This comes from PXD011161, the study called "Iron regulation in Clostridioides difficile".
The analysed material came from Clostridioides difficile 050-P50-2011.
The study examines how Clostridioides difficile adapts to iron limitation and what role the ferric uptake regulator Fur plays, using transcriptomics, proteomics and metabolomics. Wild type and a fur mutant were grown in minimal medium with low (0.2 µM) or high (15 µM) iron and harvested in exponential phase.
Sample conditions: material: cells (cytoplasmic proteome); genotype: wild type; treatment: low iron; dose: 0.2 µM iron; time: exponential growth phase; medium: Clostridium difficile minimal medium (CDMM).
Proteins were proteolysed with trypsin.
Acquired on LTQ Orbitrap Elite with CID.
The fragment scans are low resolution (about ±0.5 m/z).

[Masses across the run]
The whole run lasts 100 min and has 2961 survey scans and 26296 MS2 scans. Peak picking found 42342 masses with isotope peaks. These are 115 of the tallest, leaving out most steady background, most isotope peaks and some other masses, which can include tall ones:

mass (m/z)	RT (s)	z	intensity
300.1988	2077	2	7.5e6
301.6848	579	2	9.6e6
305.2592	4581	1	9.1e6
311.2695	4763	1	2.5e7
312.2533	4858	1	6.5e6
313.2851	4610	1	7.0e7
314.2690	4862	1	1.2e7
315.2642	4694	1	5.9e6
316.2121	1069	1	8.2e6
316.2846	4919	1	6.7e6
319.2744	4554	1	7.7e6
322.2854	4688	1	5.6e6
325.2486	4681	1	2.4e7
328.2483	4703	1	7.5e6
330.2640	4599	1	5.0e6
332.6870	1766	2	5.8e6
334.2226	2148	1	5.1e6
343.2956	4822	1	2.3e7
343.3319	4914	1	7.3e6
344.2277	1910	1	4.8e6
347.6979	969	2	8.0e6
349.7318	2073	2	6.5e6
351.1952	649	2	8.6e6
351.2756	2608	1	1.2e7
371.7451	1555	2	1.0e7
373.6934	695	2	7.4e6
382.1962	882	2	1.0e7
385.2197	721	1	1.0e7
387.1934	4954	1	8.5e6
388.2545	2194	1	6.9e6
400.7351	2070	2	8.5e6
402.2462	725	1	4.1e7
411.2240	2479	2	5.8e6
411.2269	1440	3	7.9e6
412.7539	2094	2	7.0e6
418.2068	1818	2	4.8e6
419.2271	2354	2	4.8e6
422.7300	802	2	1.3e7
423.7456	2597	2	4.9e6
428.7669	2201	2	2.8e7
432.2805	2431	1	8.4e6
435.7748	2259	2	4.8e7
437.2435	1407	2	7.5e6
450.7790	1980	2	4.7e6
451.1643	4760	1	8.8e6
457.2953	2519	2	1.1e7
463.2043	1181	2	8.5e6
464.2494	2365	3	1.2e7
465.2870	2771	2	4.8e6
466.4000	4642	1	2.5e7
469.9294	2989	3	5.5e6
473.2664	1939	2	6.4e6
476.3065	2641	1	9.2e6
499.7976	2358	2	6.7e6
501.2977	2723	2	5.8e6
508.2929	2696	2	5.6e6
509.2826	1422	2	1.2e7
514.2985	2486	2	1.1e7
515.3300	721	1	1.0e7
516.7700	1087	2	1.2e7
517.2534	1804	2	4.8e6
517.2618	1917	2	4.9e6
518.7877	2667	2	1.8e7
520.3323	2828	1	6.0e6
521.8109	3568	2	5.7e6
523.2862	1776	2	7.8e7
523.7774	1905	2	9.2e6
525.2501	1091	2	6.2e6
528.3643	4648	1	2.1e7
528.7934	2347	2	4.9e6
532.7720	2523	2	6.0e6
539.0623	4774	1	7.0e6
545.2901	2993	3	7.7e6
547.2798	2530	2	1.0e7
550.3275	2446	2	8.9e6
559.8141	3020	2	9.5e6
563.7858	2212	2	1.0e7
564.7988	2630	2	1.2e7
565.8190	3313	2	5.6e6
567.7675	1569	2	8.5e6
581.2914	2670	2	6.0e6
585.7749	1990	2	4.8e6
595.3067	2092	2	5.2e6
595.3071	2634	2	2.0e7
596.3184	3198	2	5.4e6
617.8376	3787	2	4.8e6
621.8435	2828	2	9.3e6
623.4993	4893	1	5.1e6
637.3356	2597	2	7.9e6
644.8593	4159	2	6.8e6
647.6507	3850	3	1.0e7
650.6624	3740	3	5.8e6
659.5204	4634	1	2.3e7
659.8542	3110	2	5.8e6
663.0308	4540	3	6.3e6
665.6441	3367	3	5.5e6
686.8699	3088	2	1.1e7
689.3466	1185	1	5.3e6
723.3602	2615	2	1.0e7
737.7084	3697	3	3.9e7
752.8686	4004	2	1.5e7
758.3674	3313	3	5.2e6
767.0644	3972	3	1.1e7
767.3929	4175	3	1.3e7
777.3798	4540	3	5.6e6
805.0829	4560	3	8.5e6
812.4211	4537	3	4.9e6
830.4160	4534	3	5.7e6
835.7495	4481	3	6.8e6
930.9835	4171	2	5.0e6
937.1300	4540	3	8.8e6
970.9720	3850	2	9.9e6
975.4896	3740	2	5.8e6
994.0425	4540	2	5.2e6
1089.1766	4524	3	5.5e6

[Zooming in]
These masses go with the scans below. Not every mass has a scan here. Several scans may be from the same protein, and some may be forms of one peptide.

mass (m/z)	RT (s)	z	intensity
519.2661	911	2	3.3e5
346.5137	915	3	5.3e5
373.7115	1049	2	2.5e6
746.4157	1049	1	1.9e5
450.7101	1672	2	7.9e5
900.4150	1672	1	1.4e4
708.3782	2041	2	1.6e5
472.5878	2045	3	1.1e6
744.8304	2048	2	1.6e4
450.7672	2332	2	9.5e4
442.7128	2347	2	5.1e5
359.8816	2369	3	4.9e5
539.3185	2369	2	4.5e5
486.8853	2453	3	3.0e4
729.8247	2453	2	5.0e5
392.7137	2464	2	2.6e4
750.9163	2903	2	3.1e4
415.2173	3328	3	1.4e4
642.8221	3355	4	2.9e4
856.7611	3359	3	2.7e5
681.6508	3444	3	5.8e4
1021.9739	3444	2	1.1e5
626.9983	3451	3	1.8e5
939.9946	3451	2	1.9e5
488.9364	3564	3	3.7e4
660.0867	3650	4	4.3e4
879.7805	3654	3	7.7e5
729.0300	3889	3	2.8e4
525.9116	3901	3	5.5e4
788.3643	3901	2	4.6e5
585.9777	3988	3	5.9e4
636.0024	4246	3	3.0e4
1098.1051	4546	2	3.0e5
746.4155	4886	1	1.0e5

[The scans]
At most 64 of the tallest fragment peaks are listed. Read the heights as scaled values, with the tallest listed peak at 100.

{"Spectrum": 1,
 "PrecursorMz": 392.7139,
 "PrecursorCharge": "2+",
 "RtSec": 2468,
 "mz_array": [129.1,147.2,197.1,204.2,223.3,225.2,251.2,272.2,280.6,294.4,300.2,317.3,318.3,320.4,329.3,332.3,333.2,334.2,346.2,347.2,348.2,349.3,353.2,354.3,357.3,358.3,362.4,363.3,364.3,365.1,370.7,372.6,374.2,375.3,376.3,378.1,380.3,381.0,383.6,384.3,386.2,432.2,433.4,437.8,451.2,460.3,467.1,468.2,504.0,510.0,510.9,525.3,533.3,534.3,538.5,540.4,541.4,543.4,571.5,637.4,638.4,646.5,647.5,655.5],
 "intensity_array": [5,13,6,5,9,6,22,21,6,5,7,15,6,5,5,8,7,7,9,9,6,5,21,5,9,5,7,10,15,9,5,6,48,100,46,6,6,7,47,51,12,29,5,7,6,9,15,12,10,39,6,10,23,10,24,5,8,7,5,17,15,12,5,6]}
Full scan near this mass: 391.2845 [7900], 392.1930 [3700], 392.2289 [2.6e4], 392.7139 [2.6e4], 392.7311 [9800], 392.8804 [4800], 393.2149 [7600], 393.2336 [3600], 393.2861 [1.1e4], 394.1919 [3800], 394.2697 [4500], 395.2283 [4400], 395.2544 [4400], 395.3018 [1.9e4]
Identified fragments:
- y1, 147.2
- y3, 317.3
- y4, 432.2
- b2, 225.2
- b3, 353.2
- b5, 525.3
- y1-H2O, 129.1
- y5-NH3, 543.4
- y6-H2O, 655.5
- b4-NH3, 451.2
- a2, 197.1
- p-H2O 2+, 383.6
- b3 M+1, 354.3
- y4 M+1, 433.4
Putative IDs: {"[Gln->pyro-Glu]-QLQDGLK": "likely, 65%", "[Gln->pyro-Glu]-QIQDGIK": "long shot, 30%"}

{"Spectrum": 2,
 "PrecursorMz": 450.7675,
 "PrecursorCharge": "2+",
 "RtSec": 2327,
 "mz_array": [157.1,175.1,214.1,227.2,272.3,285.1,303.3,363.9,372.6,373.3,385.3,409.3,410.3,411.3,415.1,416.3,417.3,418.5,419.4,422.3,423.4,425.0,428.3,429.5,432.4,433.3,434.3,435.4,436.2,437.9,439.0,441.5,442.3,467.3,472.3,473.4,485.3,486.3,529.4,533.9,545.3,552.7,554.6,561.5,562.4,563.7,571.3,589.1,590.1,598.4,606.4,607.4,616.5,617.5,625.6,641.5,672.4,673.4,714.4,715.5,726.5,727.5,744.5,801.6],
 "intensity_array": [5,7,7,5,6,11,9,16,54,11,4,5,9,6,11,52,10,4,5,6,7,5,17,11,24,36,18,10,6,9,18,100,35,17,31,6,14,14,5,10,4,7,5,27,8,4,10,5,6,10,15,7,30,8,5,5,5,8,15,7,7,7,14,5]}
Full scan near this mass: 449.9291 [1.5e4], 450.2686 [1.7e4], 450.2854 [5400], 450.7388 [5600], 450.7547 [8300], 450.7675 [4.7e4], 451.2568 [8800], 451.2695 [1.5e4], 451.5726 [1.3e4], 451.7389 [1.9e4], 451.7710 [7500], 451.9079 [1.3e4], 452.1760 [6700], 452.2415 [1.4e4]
Identified fragments:
- y1, 175.1
- y2, 303.3
- y3, 416.3
- y4, 529.4
- y5, 616.5
- y6, 744.5
- y6 2+, 372.6
- y7 2+, 422.3
- b3, 285.1
- b5, 485.3
- b6, 598.4
- b5-H2O, 467.3
- p-H2O 2+, 441.5
- y3 M+1, 417.3
- y5 M+1, 617.5
Putative IDs: {"GVQSILQR": "near certain, 99%"}

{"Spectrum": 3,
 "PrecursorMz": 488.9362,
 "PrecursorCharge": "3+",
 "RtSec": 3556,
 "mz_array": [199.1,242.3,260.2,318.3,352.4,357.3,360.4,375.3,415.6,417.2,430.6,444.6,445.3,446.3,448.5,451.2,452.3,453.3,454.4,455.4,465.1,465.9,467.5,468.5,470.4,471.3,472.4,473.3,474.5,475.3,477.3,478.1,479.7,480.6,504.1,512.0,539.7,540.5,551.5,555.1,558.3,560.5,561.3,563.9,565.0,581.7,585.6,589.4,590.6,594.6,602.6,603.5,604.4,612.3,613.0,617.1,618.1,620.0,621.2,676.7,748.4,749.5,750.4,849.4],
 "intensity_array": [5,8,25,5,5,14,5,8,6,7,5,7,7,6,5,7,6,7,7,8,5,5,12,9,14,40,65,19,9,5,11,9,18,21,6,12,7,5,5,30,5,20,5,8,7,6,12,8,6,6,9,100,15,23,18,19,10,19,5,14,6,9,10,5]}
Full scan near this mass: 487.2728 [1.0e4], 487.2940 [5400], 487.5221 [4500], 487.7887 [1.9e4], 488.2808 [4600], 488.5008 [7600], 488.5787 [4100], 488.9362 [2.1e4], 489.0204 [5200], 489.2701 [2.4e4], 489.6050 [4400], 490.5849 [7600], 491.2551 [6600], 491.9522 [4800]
Identified fragments:
- y2, 260.2
- y3, 375.3
- y5, 589.4
- y9 2+, 555.1
- y10 2+, 612.3
- y11 2+, 676.7
- b2, 242.3
- b4, 470.4
- b10 2+, 603.5
- y4-H2O, 472.4
- b3 or b6 2+, 357.3
- y4-H2O M+1, 473.3
Putative IDs: {"LKDLKDYVDDLK": "very likely, 90%"}

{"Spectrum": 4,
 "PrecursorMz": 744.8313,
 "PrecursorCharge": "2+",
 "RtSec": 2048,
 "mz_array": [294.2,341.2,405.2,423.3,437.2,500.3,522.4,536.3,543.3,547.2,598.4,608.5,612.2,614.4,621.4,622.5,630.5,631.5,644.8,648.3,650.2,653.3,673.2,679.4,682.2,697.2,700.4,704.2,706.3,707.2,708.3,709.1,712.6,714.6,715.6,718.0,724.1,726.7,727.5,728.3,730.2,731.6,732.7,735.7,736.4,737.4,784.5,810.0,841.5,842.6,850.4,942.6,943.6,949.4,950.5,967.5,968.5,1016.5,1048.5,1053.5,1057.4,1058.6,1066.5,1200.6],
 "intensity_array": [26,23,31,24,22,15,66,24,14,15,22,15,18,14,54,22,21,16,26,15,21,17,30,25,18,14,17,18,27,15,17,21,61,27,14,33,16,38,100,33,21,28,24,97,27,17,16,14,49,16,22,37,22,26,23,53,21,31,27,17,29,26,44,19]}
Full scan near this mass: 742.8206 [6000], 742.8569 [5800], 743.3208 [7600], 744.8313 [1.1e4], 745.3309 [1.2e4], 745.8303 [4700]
Identified fragments:
- y2, 294.2
- y3, 423.3
- y4, 522.4
- y5, 621.4
- y6, 784.5
- y7, 841.5
- y8, 942.6
- y9, 1057.4
- y10, 1200.6
- y12 2+, 673.2
- b6, 547.2
- b7, 648.3
- b10, 967.5
- b11, 1066.5
- y3-H2O, 405.2
- b9-H2O, 850.4
- b10-H2O, 949.4
- b11-H2O, 1048.5
- p-H2O 2+, 735.7
- y5 M+1, 622.5
- y7 M+1, 842.6
- y8 M+1, 943.6
- b10 M+1, 968.5
Putative IDs: {"SGGSE[Methyl]DTGYVVEM[Oxidation]K": "very likely, 85%", "another sequence or form": "long shot, 15%"}

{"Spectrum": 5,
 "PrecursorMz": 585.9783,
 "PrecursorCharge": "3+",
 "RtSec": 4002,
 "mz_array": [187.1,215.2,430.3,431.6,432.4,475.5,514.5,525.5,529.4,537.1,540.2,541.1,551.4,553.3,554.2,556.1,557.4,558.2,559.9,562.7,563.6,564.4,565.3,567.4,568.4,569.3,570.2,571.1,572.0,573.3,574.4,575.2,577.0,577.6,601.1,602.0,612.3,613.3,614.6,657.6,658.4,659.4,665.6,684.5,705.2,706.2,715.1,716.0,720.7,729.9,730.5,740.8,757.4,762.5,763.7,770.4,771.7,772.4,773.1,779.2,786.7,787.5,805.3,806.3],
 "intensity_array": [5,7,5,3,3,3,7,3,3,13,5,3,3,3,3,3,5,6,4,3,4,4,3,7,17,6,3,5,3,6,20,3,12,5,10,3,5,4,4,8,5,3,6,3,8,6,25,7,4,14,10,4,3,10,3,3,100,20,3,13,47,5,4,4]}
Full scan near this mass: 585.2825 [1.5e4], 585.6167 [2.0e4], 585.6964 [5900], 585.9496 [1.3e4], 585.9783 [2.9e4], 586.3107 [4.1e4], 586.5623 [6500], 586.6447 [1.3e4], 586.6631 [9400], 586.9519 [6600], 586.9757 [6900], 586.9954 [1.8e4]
Identified fragments:
- y6, 684.5
- y11 2+, 601.1
- y13 2+, 715.1
- y14 2+, 771.7
- b2, 215.2
- y5 or b10 2+, 537.1
Putative IDs: {"TLIDIATKDTFGM[Oxidation]VSK": "near certain, 99%"}

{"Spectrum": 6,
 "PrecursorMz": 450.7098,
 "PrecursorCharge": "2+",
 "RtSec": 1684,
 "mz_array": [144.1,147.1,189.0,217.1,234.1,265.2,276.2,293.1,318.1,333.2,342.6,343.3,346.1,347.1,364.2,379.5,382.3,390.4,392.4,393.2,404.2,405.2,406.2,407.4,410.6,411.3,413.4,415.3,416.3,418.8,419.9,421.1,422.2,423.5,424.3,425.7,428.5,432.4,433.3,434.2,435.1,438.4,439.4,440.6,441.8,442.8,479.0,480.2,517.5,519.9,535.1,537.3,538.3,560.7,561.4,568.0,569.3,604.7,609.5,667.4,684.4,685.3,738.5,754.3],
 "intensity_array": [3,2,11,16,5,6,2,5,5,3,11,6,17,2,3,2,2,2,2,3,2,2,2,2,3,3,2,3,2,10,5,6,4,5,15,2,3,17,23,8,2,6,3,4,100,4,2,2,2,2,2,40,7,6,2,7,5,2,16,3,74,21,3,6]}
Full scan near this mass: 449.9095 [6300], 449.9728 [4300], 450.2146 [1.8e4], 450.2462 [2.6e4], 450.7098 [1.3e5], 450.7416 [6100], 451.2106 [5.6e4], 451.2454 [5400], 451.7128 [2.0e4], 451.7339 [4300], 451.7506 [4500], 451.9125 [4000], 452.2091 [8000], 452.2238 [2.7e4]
Identified fragments:
- y1, 147.1
- y2, 234.1
- y3, 333.2
- y5, 537.3
- y6, 684.4
- y6 2+, 342.6
- b2, 217.1
- b3, 364.2
- b4, 421.1
- b7, 754.3
- b3-H2O, 346.1
- a2, 189.0
- p-H2O 2+, 441.8
- y5 M+1, 538.3
- y6 M+1, 685.3
Putative IDs: {"DTFGM[Oxidation]VSK": "near certain, 99%"}

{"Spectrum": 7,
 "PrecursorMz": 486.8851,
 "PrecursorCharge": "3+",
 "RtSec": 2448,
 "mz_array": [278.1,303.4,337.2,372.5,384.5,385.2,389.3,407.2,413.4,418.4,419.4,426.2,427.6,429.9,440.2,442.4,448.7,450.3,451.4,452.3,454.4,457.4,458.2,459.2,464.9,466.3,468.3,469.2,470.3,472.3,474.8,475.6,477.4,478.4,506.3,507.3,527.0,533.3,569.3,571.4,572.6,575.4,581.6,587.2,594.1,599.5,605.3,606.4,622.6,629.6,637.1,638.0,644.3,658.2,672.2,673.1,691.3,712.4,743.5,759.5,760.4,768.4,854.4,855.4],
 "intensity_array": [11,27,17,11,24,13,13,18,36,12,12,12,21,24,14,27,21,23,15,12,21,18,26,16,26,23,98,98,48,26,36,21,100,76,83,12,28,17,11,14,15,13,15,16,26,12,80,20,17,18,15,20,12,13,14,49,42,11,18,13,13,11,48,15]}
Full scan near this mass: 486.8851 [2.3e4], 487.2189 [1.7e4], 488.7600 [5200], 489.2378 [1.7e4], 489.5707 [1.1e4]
Identified fragments:
- y2, 278.1
- y3, 407.2
- y4, 506.3
- y5, 605.3
- y6, 768.4
- y7 2+, 413.4
- y11 2+, 629.6
- b8, 691.3
- b9, 854.4
- b10 2+, 477.4
- b11 2+, 527.0
- b10-H2O 2+, 468.3
- y4 M+1, 507.3
- y5 M+1, 606.4
- b9 M+1, 855.4
Putative IDs: {"SGGSEDTGYVVEMK": "near certain, 99%"}

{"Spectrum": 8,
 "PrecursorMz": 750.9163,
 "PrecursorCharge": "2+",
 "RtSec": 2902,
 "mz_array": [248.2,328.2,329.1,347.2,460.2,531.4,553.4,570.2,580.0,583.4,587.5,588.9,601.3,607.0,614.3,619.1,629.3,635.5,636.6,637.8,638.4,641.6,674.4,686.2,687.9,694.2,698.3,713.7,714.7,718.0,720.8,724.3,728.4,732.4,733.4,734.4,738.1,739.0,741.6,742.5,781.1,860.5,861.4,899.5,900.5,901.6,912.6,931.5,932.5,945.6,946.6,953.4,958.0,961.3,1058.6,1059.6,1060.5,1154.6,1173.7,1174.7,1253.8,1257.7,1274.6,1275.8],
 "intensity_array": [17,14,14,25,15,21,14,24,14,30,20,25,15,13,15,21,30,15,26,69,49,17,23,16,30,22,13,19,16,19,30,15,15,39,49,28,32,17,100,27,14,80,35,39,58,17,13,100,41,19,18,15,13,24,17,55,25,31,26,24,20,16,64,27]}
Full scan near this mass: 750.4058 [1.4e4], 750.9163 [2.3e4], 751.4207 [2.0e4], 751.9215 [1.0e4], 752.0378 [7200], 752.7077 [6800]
Identified fragments: none made
Putative IDs: not identified

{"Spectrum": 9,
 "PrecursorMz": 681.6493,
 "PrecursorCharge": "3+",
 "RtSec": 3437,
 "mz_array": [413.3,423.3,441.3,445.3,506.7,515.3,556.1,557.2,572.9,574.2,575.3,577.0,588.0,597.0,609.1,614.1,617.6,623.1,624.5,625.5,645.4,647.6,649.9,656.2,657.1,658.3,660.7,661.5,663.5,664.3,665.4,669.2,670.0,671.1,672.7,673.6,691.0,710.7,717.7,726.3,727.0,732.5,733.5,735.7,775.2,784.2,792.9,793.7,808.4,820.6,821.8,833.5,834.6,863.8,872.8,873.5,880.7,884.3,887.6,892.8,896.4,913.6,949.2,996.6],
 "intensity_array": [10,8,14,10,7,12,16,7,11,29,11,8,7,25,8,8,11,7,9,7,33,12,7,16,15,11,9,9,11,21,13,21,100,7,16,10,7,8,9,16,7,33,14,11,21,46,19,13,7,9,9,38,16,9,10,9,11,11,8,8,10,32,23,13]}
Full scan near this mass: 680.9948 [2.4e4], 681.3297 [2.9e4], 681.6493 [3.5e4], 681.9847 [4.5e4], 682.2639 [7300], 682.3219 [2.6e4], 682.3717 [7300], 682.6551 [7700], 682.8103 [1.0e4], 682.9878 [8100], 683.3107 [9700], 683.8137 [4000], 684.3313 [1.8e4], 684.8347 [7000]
Identified fragments:
- y4, 445.3
- y6, 645.4
- y7, 732.5
- y8, 833.5
- y9, 996.6
- y15 2+, 792.9
- b8, 873.5
- b17 2+, 913.6
- y11-H2O 2+, 577.0
- y13-H2O 2+, 670.0
- b4-H2O, 441.3
- b13-H2O 2+, 691.0
- b5 or y5, 574.2
- y14 2+ or b14 2+, 735.7
- y7 M+1, 733.5
- y8 M+1, 834.6
Putative IDs: {"EESIDIDASSYTSAENLAK": "near certain, 99%"}

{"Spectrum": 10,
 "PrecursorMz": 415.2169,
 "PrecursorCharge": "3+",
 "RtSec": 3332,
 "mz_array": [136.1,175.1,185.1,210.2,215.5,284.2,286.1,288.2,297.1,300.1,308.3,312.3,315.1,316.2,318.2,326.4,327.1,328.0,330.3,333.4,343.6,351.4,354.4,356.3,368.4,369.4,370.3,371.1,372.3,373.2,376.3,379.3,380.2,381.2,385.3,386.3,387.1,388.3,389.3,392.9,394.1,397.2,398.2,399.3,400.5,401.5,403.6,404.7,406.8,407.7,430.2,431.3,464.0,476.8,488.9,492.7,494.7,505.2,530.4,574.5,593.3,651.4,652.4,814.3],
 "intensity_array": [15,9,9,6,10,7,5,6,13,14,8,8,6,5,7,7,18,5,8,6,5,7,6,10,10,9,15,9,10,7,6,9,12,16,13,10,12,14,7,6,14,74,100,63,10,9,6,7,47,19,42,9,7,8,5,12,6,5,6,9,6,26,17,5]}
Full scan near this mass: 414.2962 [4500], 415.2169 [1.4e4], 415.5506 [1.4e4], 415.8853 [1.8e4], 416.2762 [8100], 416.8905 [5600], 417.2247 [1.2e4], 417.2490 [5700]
Identified fragments:
- y4, 430.2
- y5, 593.3
- y5 2+, 297.1
- y8 2+, 476.8
- b5, 651.4
- b5 2+, 326.4
- b6, 814.3
- y3-H2O, 315.1
- Imm-Y, 136.1
- y4 M+1, 431.3
Putative IDs: {"YQVIFYPEGK": "very likely, 90%"}

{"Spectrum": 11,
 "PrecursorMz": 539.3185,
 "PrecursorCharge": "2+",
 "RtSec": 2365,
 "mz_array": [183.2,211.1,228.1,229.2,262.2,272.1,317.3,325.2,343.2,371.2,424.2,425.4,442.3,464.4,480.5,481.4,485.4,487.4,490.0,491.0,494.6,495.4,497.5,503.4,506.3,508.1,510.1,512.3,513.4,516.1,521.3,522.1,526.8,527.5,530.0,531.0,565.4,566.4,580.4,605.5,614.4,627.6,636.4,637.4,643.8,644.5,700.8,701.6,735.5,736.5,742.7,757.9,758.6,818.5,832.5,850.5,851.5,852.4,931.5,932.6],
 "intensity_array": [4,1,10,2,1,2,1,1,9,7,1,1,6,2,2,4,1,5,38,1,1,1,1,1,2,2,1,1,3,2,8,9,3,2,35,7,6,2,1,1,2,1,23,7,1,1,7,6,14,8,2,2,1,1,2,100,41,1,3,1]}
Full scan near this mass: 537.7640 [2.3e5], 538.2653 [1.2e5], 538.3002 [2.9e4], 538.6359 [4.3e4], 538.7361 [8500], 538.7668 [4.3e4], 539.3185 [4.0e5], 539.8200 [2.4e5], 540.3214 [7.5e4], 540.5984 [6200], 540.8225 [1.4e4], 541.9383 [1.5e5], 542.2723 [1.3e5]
Identified fragments:
- y4, 464.4
- y5, 565.4
- y6, 636.4
- y7, 735.5
- y8, 850.5
- y9 2+, 490.0
- b2, 228.1
- b3, 343.2
- b4, 442.3
- b5, 513.4
- b9, 931.5
- y8-H2O, 832.5
- p-H2O 2+, 530.0
- y5 M+1, 566.4
- y6 M+1, 637.4
- y7 M+1, 736.5
- y8 M+1, 851.5
- b9 M+1, 932.6
Putative IDs: {"VKDVATFGLK": "near certain, 99%"}

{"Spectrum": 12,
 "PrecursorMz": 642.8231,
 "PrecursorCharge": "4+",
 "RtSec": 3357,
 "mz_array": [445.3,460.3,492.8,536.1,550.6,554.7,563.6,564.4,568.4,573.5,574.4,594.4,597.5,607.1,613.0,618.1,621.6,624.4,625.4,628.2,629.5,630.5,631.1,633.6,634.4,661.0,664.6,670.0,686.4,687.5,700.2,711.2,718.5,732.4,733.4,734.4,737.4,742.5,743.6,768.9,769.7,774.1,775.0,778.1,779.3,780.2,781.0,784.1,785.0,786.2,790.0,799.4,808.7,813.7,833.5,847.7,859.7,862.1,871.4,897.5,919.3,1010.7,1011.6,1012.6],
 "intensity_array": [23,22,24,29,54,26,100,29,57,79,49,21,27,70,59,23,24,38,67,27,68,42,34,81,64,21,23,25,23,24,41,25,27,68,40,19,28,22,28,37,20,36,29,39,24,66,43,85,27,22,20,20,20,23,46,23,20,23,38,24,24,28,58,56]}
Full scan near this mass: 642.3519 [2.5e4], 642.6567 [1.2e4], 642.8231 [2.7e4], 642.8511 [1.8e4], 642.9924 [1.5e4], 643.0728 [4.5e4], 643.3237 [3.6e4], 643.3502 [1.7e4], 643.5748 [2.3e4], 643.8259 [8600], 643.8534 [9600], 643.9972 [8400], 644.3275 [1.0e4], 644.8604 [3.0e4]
Compared with scan 9, the neutral mass is about 525.34 Da heavier. Shared peaks include scan 9's y4, y7 and y8.
Identified fragments:
- y4, 445.3
- y7, 732.4
- y8, 833.5
- y12 2+, 621.6
- b8, 871.4
- b9 2+, 492.8
- b11 2+, 607.1
- b12 2+, 664.6
- b14 2+, 743.6
- y7 M+1, 733.4
Putative IDs: {"VINAKEESIDIDASSYTSAENLAK": "near certain, 99%"}

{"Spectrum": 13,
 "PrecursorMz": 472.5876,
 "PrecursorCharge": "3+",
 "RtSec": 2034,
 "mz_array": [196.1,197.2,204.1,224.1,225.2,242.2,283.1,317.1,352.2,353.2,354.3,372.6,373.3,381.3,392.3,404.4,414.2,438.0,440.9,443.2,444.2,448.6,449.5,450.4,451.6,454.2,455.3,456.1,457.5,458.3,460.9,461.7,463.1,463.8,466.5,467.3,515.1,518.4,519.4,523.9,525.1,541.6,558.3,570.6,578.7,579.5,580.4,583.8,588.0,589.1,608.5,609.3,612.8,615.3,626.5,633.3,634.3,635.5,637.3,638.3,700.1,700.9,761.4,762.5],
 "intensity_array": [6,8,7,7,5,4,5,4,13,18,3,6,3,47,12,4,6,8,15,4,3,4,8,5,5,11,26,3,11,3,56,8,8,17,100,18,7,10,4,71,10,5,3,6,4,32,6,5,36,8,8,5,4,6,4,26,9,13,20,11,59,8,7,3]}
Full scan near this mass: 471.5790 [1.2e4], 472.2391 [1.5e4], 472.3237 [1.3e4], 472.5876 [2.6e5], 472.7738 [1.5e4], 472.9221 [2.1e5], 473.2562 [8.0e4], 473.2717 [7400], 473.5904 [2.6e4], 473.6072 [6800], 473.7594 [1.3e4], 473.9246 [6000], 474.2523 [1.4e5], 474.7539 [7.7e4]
Identified fragments:
- y2, 204.1
- y4, 404.4
- y5, 518.4
- y6, 633.3
- y7, 761.4
- y7 2+, 381.3
- y9 2+, 466.5
- y10 2+, 523.9
- y11 2+, 588.0
- b2, 242.2
- b3-H2O, 352.2
- b3-NH3, 353.2
- b6-H2O, 637.3
- b8-H2O 2+, 440.9
- b7 2+ or y11 3+, 392.3
- b12 2+ or y12-H2O 2+, 635.5
- b3-NH3 M+1, 354.3
- y5 M+1, 519.4
- y6 M+1, 634.3
- b6-H2O M+1, 638.3
- y7 M+1, 762.5
Putative IDs: {"QLQDGLKDNSIGK": "near certain, 99%"}

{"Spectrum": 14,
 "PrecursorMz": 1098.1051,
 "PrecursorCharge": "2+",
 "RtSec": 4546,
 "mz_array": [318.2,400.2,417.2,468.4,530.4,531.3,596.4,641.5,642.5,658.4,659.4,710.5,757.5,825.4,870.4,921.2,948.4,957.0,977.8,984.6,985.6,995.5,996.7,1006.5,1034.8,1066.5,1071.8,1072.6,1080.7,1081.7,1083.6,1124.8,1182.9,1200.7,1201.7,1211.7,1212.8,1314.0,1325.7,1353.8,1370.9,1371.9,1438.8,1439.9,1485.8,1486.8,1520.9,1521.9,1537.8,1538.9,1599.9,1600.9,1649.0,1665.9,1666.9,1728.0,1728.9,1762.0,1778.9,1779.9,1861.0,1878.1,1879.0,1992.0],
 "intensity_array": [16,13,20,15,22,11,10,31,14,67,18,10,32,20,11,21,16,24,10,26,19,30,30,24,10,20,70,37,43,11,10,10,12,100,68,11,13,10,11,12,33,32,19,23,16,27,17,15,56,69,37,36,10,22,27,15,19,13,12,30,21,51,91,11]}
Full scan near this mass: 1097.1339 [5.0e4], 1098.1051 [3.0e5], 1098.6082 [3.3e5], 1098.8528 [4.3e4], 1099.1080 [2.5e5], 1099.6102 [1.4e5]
Identified fragments:
- y3, 318.2
- y4, 417.2
- y5, 530.4
- y6, 658.4
- y7, 757.5
- y9, 984.6
- y10, 1071.8
- y11, 1200.7
- y13, 1370.9
- y14, 1485.8
- y15, 1599.9
- y16, 1728.0
- y17 2+, 921.2
- b5, 468.4
- b6, 596.4
- b7, 710.5
- b8, 825.4
- b10, 995.5
- b12, 1211.7
- b13, 1325.7
- b14, 1438.8
- b15, 1537.8
- b16, 1665.9
- b17, 1778.9
- b18, 1878.1
- b19, 1992.0
- y4-NH3, 400.2
- y13-NH3, 1353.8
- b15-NH3, 1520.9
- b17-NH3, 1762.0
- b18-NH3, 1861.0
- y6 M+1, 659.4
- y9 M+1, 985.6
- y10 M+1, 1072.6
- y11 M+1, 1201.7
- y13 M+1, 1371.9
- b15-NH3 M+1, 1521.9
- y15 M+1, 1600.9
- b16 M+1, 1666.9
- y16 M+1, 1728.9
Putative IDs: {"AIVALQNDGIESNLVQLVNGK": "near certain, 99%"}

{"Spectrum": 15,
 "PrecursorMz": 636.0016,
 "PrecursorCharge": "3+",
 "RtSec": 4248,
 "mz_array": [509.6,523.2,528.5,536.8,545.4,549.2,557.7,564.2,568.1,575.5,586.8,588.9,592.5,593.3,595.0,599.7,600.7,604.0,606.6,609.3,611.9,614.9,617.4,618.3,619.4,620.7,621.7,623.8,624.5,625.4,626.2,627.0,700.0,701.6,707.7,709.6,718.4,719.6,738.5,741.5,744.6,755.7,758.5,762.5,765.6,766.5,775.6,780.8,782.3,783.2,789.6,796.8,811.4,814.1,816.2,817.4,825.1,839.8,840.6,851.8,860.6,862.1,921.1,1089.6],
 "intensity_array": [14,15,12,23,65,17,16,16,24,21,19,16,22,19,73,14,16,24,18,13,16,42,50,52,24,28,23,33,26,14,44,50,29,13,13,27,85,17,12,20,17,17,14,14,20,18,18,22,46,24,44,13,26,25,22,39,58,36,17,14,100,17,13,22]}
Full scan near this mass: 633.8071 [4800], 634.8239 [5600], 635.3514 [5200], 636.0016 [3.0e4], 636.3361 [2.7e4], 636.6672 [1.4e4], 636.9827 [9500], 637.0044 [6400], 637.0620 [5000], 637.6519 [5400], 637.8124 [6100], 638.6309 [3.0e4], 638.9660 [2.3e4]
Identified fragments:
- y6, 718.4
- y7, 817.4
- y13 2+, 789.6
- y14 2+, 825.1
- y15 2+, 860.6
- b10, 1089.6
- b10 2+, 545.4
- b11 2+, 595.0
Putative IDs: {"DAAAEKLYNLVNTQLDK": "near certain, 99%"}

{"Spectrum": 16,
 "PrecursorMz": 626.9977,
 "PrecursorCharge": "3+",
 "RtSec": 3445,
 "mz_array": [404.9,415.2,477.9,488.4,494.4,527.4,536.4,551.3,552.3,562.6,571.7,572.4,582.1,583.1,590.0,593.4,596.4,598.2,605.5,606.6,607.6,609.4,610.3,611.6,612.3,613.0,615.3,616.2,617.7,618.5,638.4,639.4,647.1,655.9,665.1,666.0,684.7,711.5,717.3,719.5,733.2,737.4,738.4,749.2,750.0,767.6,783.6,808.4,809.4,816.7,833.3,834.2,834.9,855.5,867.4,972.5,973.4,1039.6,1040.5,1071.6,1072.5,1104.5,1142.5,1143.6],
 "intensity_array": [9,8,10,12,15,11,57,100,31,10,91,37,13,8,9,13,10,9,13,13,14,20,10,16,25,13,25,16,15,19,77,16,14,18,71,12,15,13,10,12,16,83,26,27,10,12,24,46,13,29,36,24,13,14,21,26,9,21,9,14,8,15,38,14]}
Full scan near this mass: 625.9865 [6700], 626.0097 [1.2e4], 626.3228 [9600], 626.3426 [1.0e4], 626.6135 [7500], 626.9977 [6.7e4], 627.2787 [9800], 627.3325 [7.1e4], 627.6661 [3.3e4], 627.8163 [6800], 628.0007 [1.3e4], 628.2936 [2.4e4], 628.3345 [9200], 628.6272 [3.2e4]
Identified fragments:
- y5, 551.3
- y6, 638.4
- y7, 737.4
- y8, 808.4
- y8 2+, 404.9
- y12 2+, 582.1
- y17 2+, 783.6
- y18 2+, 833.3
- b4, 415.2
- b8, 717.3
- b11, 972.5
- b12 2+, 536.4
- b13, 1142.5
- b13 2+, 571.7
- b15 2+, 665.1
- b18 2+, 816.7
- b7-H2O, 598.2
- b12-H2O 2+, 527.4
- b15-H2O 2+, 655.9
- y5 M+1, 552.3
- y6 M+1, 639.4
- y7 M+1, 738.4
- y8 M+1, 809.4
- b11 M+1, 973.4
- b13 M+1, 1143.6
Putative IDs: {"VDVTGGSTPSAVAVSGFVTK": "near certain, 99%"}

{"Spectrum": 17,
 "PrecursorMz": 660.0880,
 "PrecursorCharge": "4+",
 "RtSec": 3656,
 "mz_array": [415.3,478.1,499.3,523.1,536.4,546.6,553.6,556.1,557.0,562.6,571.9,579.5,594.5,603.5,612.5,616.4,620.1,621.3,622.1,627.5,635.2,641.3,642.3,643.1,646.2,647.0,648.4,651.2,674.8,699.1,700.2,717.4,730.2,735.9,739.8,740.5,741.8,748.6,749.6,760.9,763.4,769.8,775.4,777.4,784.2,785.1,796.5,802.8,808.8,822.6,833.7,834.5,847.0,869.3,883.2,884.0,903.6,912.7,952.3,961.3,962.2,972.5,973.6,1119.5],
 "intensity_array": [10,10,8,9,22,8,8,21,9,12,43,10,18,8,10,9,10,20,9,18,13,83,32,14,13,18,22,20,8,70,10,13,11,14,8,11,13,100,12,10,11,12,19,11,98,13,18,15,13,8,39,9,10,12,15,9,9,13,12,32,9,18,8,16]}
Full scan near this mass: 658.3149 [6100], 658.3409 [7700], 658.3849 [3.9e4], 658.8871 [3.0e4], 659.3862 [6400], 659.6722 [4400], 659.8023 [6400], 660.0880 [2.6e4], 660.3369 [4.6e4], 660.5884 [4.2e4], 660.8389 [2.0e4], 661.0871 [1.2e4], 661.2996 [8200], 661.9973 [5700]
Relative to scan 16, this peptide measures about 758.35 Da heavier. The peaks in common include scan 16's b4, b8, b11 and b13 2+. Moved by the same mass, divided by the ion's charge: that scan's y8 2+ to 784.2 (y15 2+ here), y12 2+ to 961.3 (y19 2+ here).
Identified fragments:
- y7, 777.4
- y13 2+, 699.1
- y14 2+, 748.6
- y14 3+, 499.3
- y15 2+, 784.2
- y16 2+, 833.7
- y17 2+, 869.3
- y18 2+, 912.7
- y19 2+, 961.3
- y19 3+, 641.3
- y20 3+, 674.8
- b4, 415.3
- b7, 616.4
- b8, 717.4
- b11, 972.5
- b13 2+, 571.9
- b14 2+, 621.3
- b11 M+1, 973.6
Putative IDs: {"VDVTGGSTPSAVAVSGFVTKDDTDLAK": "near certain, 99%"}

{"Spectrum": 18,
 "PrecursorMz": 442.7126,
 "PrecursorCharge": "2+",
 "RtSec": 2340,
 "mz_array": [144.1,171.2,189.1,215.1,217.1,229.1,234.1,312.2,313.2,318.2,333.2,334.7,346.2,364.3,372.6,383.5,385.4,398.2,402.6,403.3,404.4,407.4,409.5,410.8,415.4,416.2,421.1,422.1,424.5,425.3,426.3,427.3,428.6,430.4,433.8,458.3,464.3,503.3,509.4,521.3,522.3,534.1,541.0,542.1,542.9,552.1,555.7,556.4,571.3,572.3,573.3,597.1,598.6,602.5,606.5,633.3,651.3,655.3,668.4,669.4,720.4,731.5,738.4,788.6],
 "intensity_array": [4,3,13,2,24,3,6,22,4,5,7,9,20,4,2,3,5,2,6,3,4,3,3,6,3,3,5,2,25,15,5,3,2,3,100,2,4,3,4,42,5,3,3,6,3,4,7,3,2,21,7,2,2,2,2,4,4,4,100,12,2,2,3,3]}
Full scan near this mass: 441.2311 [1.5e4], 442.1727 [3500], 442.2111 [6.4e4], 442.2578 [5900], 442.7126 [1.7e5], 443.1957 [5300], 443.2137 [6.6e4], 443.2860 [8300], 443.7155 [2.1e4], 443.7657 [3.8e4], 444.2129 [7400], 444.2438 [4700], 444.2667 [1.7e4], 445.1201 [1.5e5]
Compared with scan 6, the neutral mass is about 15.99 Da lighter. Recurring here: that scan's b2, b3, b4, y2 and y3. Moved by the same mass, divided by the ion's charge: scan 6's b7 to 738.4, y5 to 521.3, y6 to 668.4, y6 2+ to 334.7.
Identified fragments:
- y2, 234.1
- y3, 333.2
- y4, 464.3
- y5, 521.3
- y6, 668.4
- y6 2+, 334.7
- b2, 217.1
- b3, 364.3
- b4, 421.1
- b5, 552.1
- b7, 738.4
- y5-H2O, 503.3
- b3-H2O, 346.2
- b5-H2O, 534.1
- b6-H2O, 633.3
- a2, 189.1
- p-H2O 2+, 433.8
- y5 M+1, 522.3
- y6 M+1, 669.4
Putative IDs: {"DTFGMVSK": "near certain, 99%"}

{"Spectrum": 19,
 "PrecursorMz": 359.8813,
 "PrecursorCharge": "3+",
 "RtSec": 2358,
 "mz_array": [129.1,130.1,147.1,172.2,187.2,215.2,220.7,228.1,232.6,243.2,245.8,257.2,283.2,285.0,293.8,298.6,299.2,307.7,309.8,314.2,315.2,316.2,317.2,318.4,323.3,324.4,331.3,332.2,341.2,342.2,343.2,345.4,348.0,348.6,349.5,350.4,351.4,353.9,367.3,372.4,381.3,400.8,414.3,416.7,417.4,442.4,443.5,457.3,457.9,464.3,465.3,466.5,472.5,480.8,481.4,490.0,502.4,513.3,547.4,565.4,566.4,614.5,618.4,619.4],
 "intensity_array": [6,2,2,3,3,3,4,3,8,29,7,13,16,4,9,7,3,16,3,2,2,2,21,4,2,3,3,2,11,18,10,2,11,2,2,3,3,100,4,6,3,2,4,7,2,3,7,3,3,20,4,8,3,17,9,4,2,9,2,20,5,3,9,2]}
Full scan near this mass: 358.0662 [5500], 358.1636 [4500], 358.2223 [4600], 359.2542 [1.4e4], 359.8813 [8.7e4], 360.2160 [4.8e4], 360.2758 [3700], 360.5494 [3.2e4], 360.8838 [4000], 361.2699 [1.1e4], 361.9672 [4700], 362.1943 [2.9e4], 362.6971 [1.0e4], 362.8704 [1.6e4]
Same neutral mass as scan 11, in a different charge state and at about the same time. Recurring here: scan 11's b2, b4, b5, y4 and y5.
Identified fragments:
- y1, 147.1
- y3, 317.2
- y4, 464.3
- y5, 565.4
- y5 2+, 283.2
- b2, 228.1
- b4, 442.4
- b5, 513.3
- b5 2+, 257.2
- b6 2+, 307.7
- b9 2+, 466.5
- y1-H2O, 129.1
- y2-NH3, 243.2
- y6-H2O, 618.4
- y9-H2O 2+, 480.8
- p-H2O 3+, 353.9
- y4 M+1, 465.3
- y5 M+1, 566.4
Putative IDs: {"VKDVATFGLK": "near certain, 99%"}

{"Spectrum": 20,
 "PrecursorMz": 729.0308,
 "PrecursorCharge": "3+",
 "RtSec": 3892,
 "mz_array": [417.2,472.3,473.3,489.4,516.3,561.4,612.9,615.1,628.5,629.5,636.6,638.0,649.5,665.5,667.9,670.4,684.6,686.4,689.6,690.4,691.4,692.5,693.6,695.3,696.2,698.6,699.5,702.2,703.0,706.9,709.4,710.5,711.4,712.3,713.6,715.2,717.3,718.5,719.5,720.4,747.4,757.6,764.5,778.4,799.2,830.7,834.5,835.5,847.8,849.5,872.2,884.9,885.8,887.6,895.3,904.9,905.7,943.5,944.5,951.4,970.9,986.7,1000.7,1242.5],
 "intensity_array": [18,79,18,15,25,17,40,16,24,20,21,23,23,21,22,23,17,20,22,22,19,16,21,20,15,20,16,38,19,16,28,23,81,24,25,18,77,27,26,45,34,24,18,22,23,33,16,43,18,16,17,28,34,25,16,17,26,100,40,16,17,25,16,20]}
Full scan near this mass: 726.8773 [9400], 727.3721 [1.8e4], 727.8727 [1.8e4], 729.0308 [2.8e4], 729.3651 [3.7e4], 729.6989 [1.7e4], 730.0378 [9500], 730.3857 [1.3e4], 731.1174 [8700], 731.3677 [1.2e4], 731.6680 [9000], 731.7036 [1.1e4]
Identified fragments:
- y6, 690.4
- y7, 747.4
- y17 2+, 835.5
- y18 2+, 884.9
- b4, 417.2
- b5, 516.3
- y9 2+ or b10 2+, 472.3
- b13-H2O 2+ or y12-H2O 2+, 612.9
- y13 2+ or b14 2+, 670.4
- y9 or b10, 943.5
- b13 or y12, 1242.5
Putative IDs: {"GMEVVDTGGPISVPVGDETLGR": "very likely, 90%"}

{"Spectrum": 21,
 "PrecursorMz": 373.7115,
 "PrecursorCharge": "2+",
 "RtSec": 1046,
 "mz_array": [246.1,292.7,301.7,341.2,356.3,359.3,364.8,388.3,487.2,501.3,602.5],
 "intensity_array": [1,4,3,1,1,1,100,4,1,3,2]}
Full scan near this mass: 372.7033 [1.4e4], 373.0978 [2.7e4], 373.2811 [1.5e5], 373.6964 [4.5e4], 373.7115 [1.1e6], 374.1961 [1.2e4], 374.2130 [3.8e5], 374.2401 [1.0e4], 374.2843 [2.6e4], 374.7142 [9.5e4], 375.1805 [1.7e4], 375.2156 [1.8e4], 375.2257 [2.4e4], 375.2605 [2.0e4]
Identified fragments:
- y3, 388.3
- y4, 501.3
- y5, 602.5
- y5 2+, 301.7
- b3, 246.1
- b4, 359.3
- y5-H2O 2+, 292.7
- b4-H2O, 341.2
- p-H2O 2+, 364.8
Putative IDs: {"SGTINVR": "near certain, 98%"}

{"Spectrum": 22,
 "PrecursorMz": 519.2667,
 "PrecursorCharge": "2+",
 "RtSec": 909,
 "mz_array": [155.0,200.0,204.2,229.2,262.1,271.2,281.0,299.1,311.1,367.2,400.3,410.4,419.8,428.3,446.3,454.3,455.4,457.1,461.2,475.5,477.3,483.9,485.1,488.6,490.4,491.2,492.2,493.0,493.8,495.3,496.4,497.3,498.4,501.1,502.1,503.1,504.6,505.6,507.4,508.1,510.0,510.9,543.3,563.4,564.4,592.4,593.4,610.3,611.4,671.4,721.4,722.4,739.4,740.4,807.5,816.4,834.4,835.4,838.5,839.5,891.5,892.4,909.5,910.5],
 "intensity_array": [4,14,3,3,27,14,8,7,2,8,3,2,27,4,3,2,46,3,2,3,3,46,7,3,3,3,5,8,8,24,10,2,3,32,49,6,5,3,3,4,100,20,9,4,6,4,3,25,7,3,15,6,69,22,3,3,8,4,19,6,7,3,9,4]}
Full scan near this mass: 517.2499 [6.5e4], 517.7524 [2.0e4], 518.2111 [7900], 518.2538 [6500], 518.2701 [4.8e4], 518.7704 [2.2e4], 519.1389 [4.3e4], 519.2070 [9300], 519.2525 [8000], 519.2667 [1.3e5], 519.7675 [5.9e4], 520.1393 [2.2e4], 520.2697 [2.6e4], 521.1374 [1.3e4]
Identified fragments:
- y2, 204.2
- y3, 367.2
- y4, 495.3
- y5, 610.3
- y6, 739.4
- y7, 838.5
- y7 2+, 419.8
- y8, 909.5
- y8 2+, 455.4
- y9 2+, 483.9
- b3, 200.0
- b4, 299.1
- b5, 428.3
- b6, 543.3
- b7, 671.4
- b8, 834.4
- y4-H2O, 477.3
- y5-H2O, 592.4
- y6-H2O, 721.4
- b4-H2O, 281.0
- b8-H2O, 816.4
- a4, 271.2
- a5, 400.3
- p-H2O 2+, 510.0
- y4 M+1, 496.4
- y5 M+1, 611.4
- y6 M+1, 740.4
- b8 M+1, 835.4
- y7 M+1, 839.5
- y8 M+1, 910.5
Putative IDs: {"AGAVEDKYGK": "near certain, 99%"}

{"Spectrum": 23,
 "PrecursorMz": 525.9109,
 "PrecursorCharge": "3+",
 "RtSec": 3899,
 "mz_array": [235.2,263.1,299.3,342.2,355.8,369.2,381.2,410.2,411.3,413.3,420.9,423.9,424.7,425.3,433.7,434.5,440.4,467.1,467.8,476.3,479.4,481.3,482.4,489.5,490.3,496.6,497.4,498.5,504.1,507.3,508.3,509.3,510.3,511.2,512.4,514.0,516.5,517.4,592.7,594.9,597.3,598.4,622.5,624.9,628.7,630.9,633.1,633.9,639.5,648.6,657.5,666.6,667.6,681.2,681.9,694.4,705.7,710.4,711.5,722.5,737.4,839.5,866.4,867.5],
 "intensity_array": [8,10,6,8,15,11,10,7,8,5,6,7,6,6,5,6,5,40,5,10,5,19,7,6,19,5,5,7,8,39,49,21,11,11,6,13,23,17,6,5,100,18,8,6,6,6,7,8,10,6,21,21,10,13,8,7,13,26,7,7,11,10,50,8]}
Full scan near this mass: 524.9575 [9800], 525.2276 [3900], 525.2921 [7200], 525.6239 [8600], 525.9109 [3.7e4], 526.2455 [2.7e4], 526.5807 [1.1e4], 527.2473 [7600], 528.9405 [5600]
Identified fragments:
- y3, 381.2
- y4, 510.3
- y5, 597.3
- y6, 710.4
- y6 2+, 355.8
- y7, 839.5
- y11 2+, 657.5
- b2, 263.1
- b3, 410.2
- b6, 737.4
- b6 2+, 369.2
- b7, 866.4
- b7 2+, 433.7
- b8 2+, 490.3
- b11 2+, 633.9
- b4-H2O, 507.3
- b8-H2O 2+, 481.3
- b11-H2O 2+, 624.9
- a2, 235.2
- y6 M+1, 711.5
- b7 M+1, 867.5
Putative IDs: {"YVFDPDEISEAYK": "near certain, 99%"}

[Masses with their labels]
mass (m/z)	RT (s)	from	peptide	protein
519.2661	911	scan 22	AGAVEDKYGK	slpA
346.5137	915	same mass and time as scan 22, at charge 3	AGAVEDKYGK	slpA
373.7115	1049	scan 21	SGTINVR	slpA
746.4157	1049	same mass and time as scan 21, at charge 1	SGTINVR	slpA
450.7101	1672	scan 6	DTFGM[Oxidation]VSK	slpA
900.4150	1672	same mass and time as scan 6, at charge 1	DTFGM[Oxidation]VSK	slpA
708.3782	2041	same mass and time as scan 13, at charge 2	QLQDGLKDNSIGK	slpA
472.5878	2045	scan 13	QLQDGLKDNSIGK	slpA
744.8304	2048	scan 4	SGGSE[Methyl]DTGYVVEM[Oxidation]K	slpA
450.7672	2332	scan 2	GVQSILQR	atpD
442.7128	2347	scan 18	DTFGMVSK	slpA
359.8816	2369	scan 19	VKDVATFGLK	slpA
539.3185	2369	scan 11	VKDVATFGLK	slpA
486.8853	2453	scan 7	SGGSEDTGYVVEMK	slpA
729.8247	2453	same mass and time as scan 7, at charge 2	SGGSEDTGYVVEMK	slpA
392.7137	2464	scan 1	[Gln->pyro-Glu]-QLQDGLK (I or L uncertain)	slpA
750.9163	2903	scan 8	unknown	-
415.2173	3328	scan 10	YQVIFYPEGK	slpA
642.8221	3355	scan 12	VINAKEESIDIDASSYTSAENLAK	slpA
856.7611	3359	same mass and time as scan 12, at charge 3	VINAKEESIDIDASSYTSAENLAK	slpA
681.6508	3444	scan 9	EESIDIDASSYTSAENLAK	slpA
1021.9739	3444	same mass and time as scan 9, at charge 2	EESIDIDASSYTSAENLAK	slpA
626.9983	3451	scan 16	VDVTGGSTPSAVAVSGFVTK	slpA
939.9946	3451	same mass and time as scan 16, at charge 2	VDVTGGSTPSAVAVSGFVTK	slpA
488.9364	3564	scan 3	LKDLKDYVDDLK	slpA
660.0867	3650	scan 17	VDVTGGSTPSAVAVSGFVTKDDTDLAK	slpA
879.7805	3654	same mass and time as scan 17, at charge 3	VDVTGGSTPSAVAVSGFVTKDDTDLAK	slpA
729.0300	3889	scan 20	GMEVVDTGGPISVPVGDETLGR	atpD
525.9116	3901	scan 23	YVFDPDEISEAYK	slpA
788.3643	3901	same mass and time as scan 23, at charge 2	YVFDPDEISEAYK	slpA
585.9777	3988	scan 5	TLIDIATKDTFGM[Oxidation]VSK	slpA
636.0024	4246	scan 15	DAAAEKLYNLVNTQLDK	slpA
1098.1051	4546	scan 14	AIVALQNDGIESNLVQLVNGK	slpA
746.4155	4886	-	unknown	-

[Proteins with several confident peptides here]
- Scans 1, 3, 4, 5, 6, 7, 9, 10, 11, 12, 13, 14, 15, 16, 17, 18, 19, 21, 22 and 23: 17 peptides of Precursor of the S-layer proteins (slpA, Q183M8). These scans cover residues 45-57, 82-98, 138-153, 170-203, 237-294, 296-339 and 366-377 of its 719 residues.
- Scans 2 and 20: 2 peptides of ATP synthase subunit beta (atpD, Q180W5). These scans cover residues 68-89 and 363-370 of its 464 residues.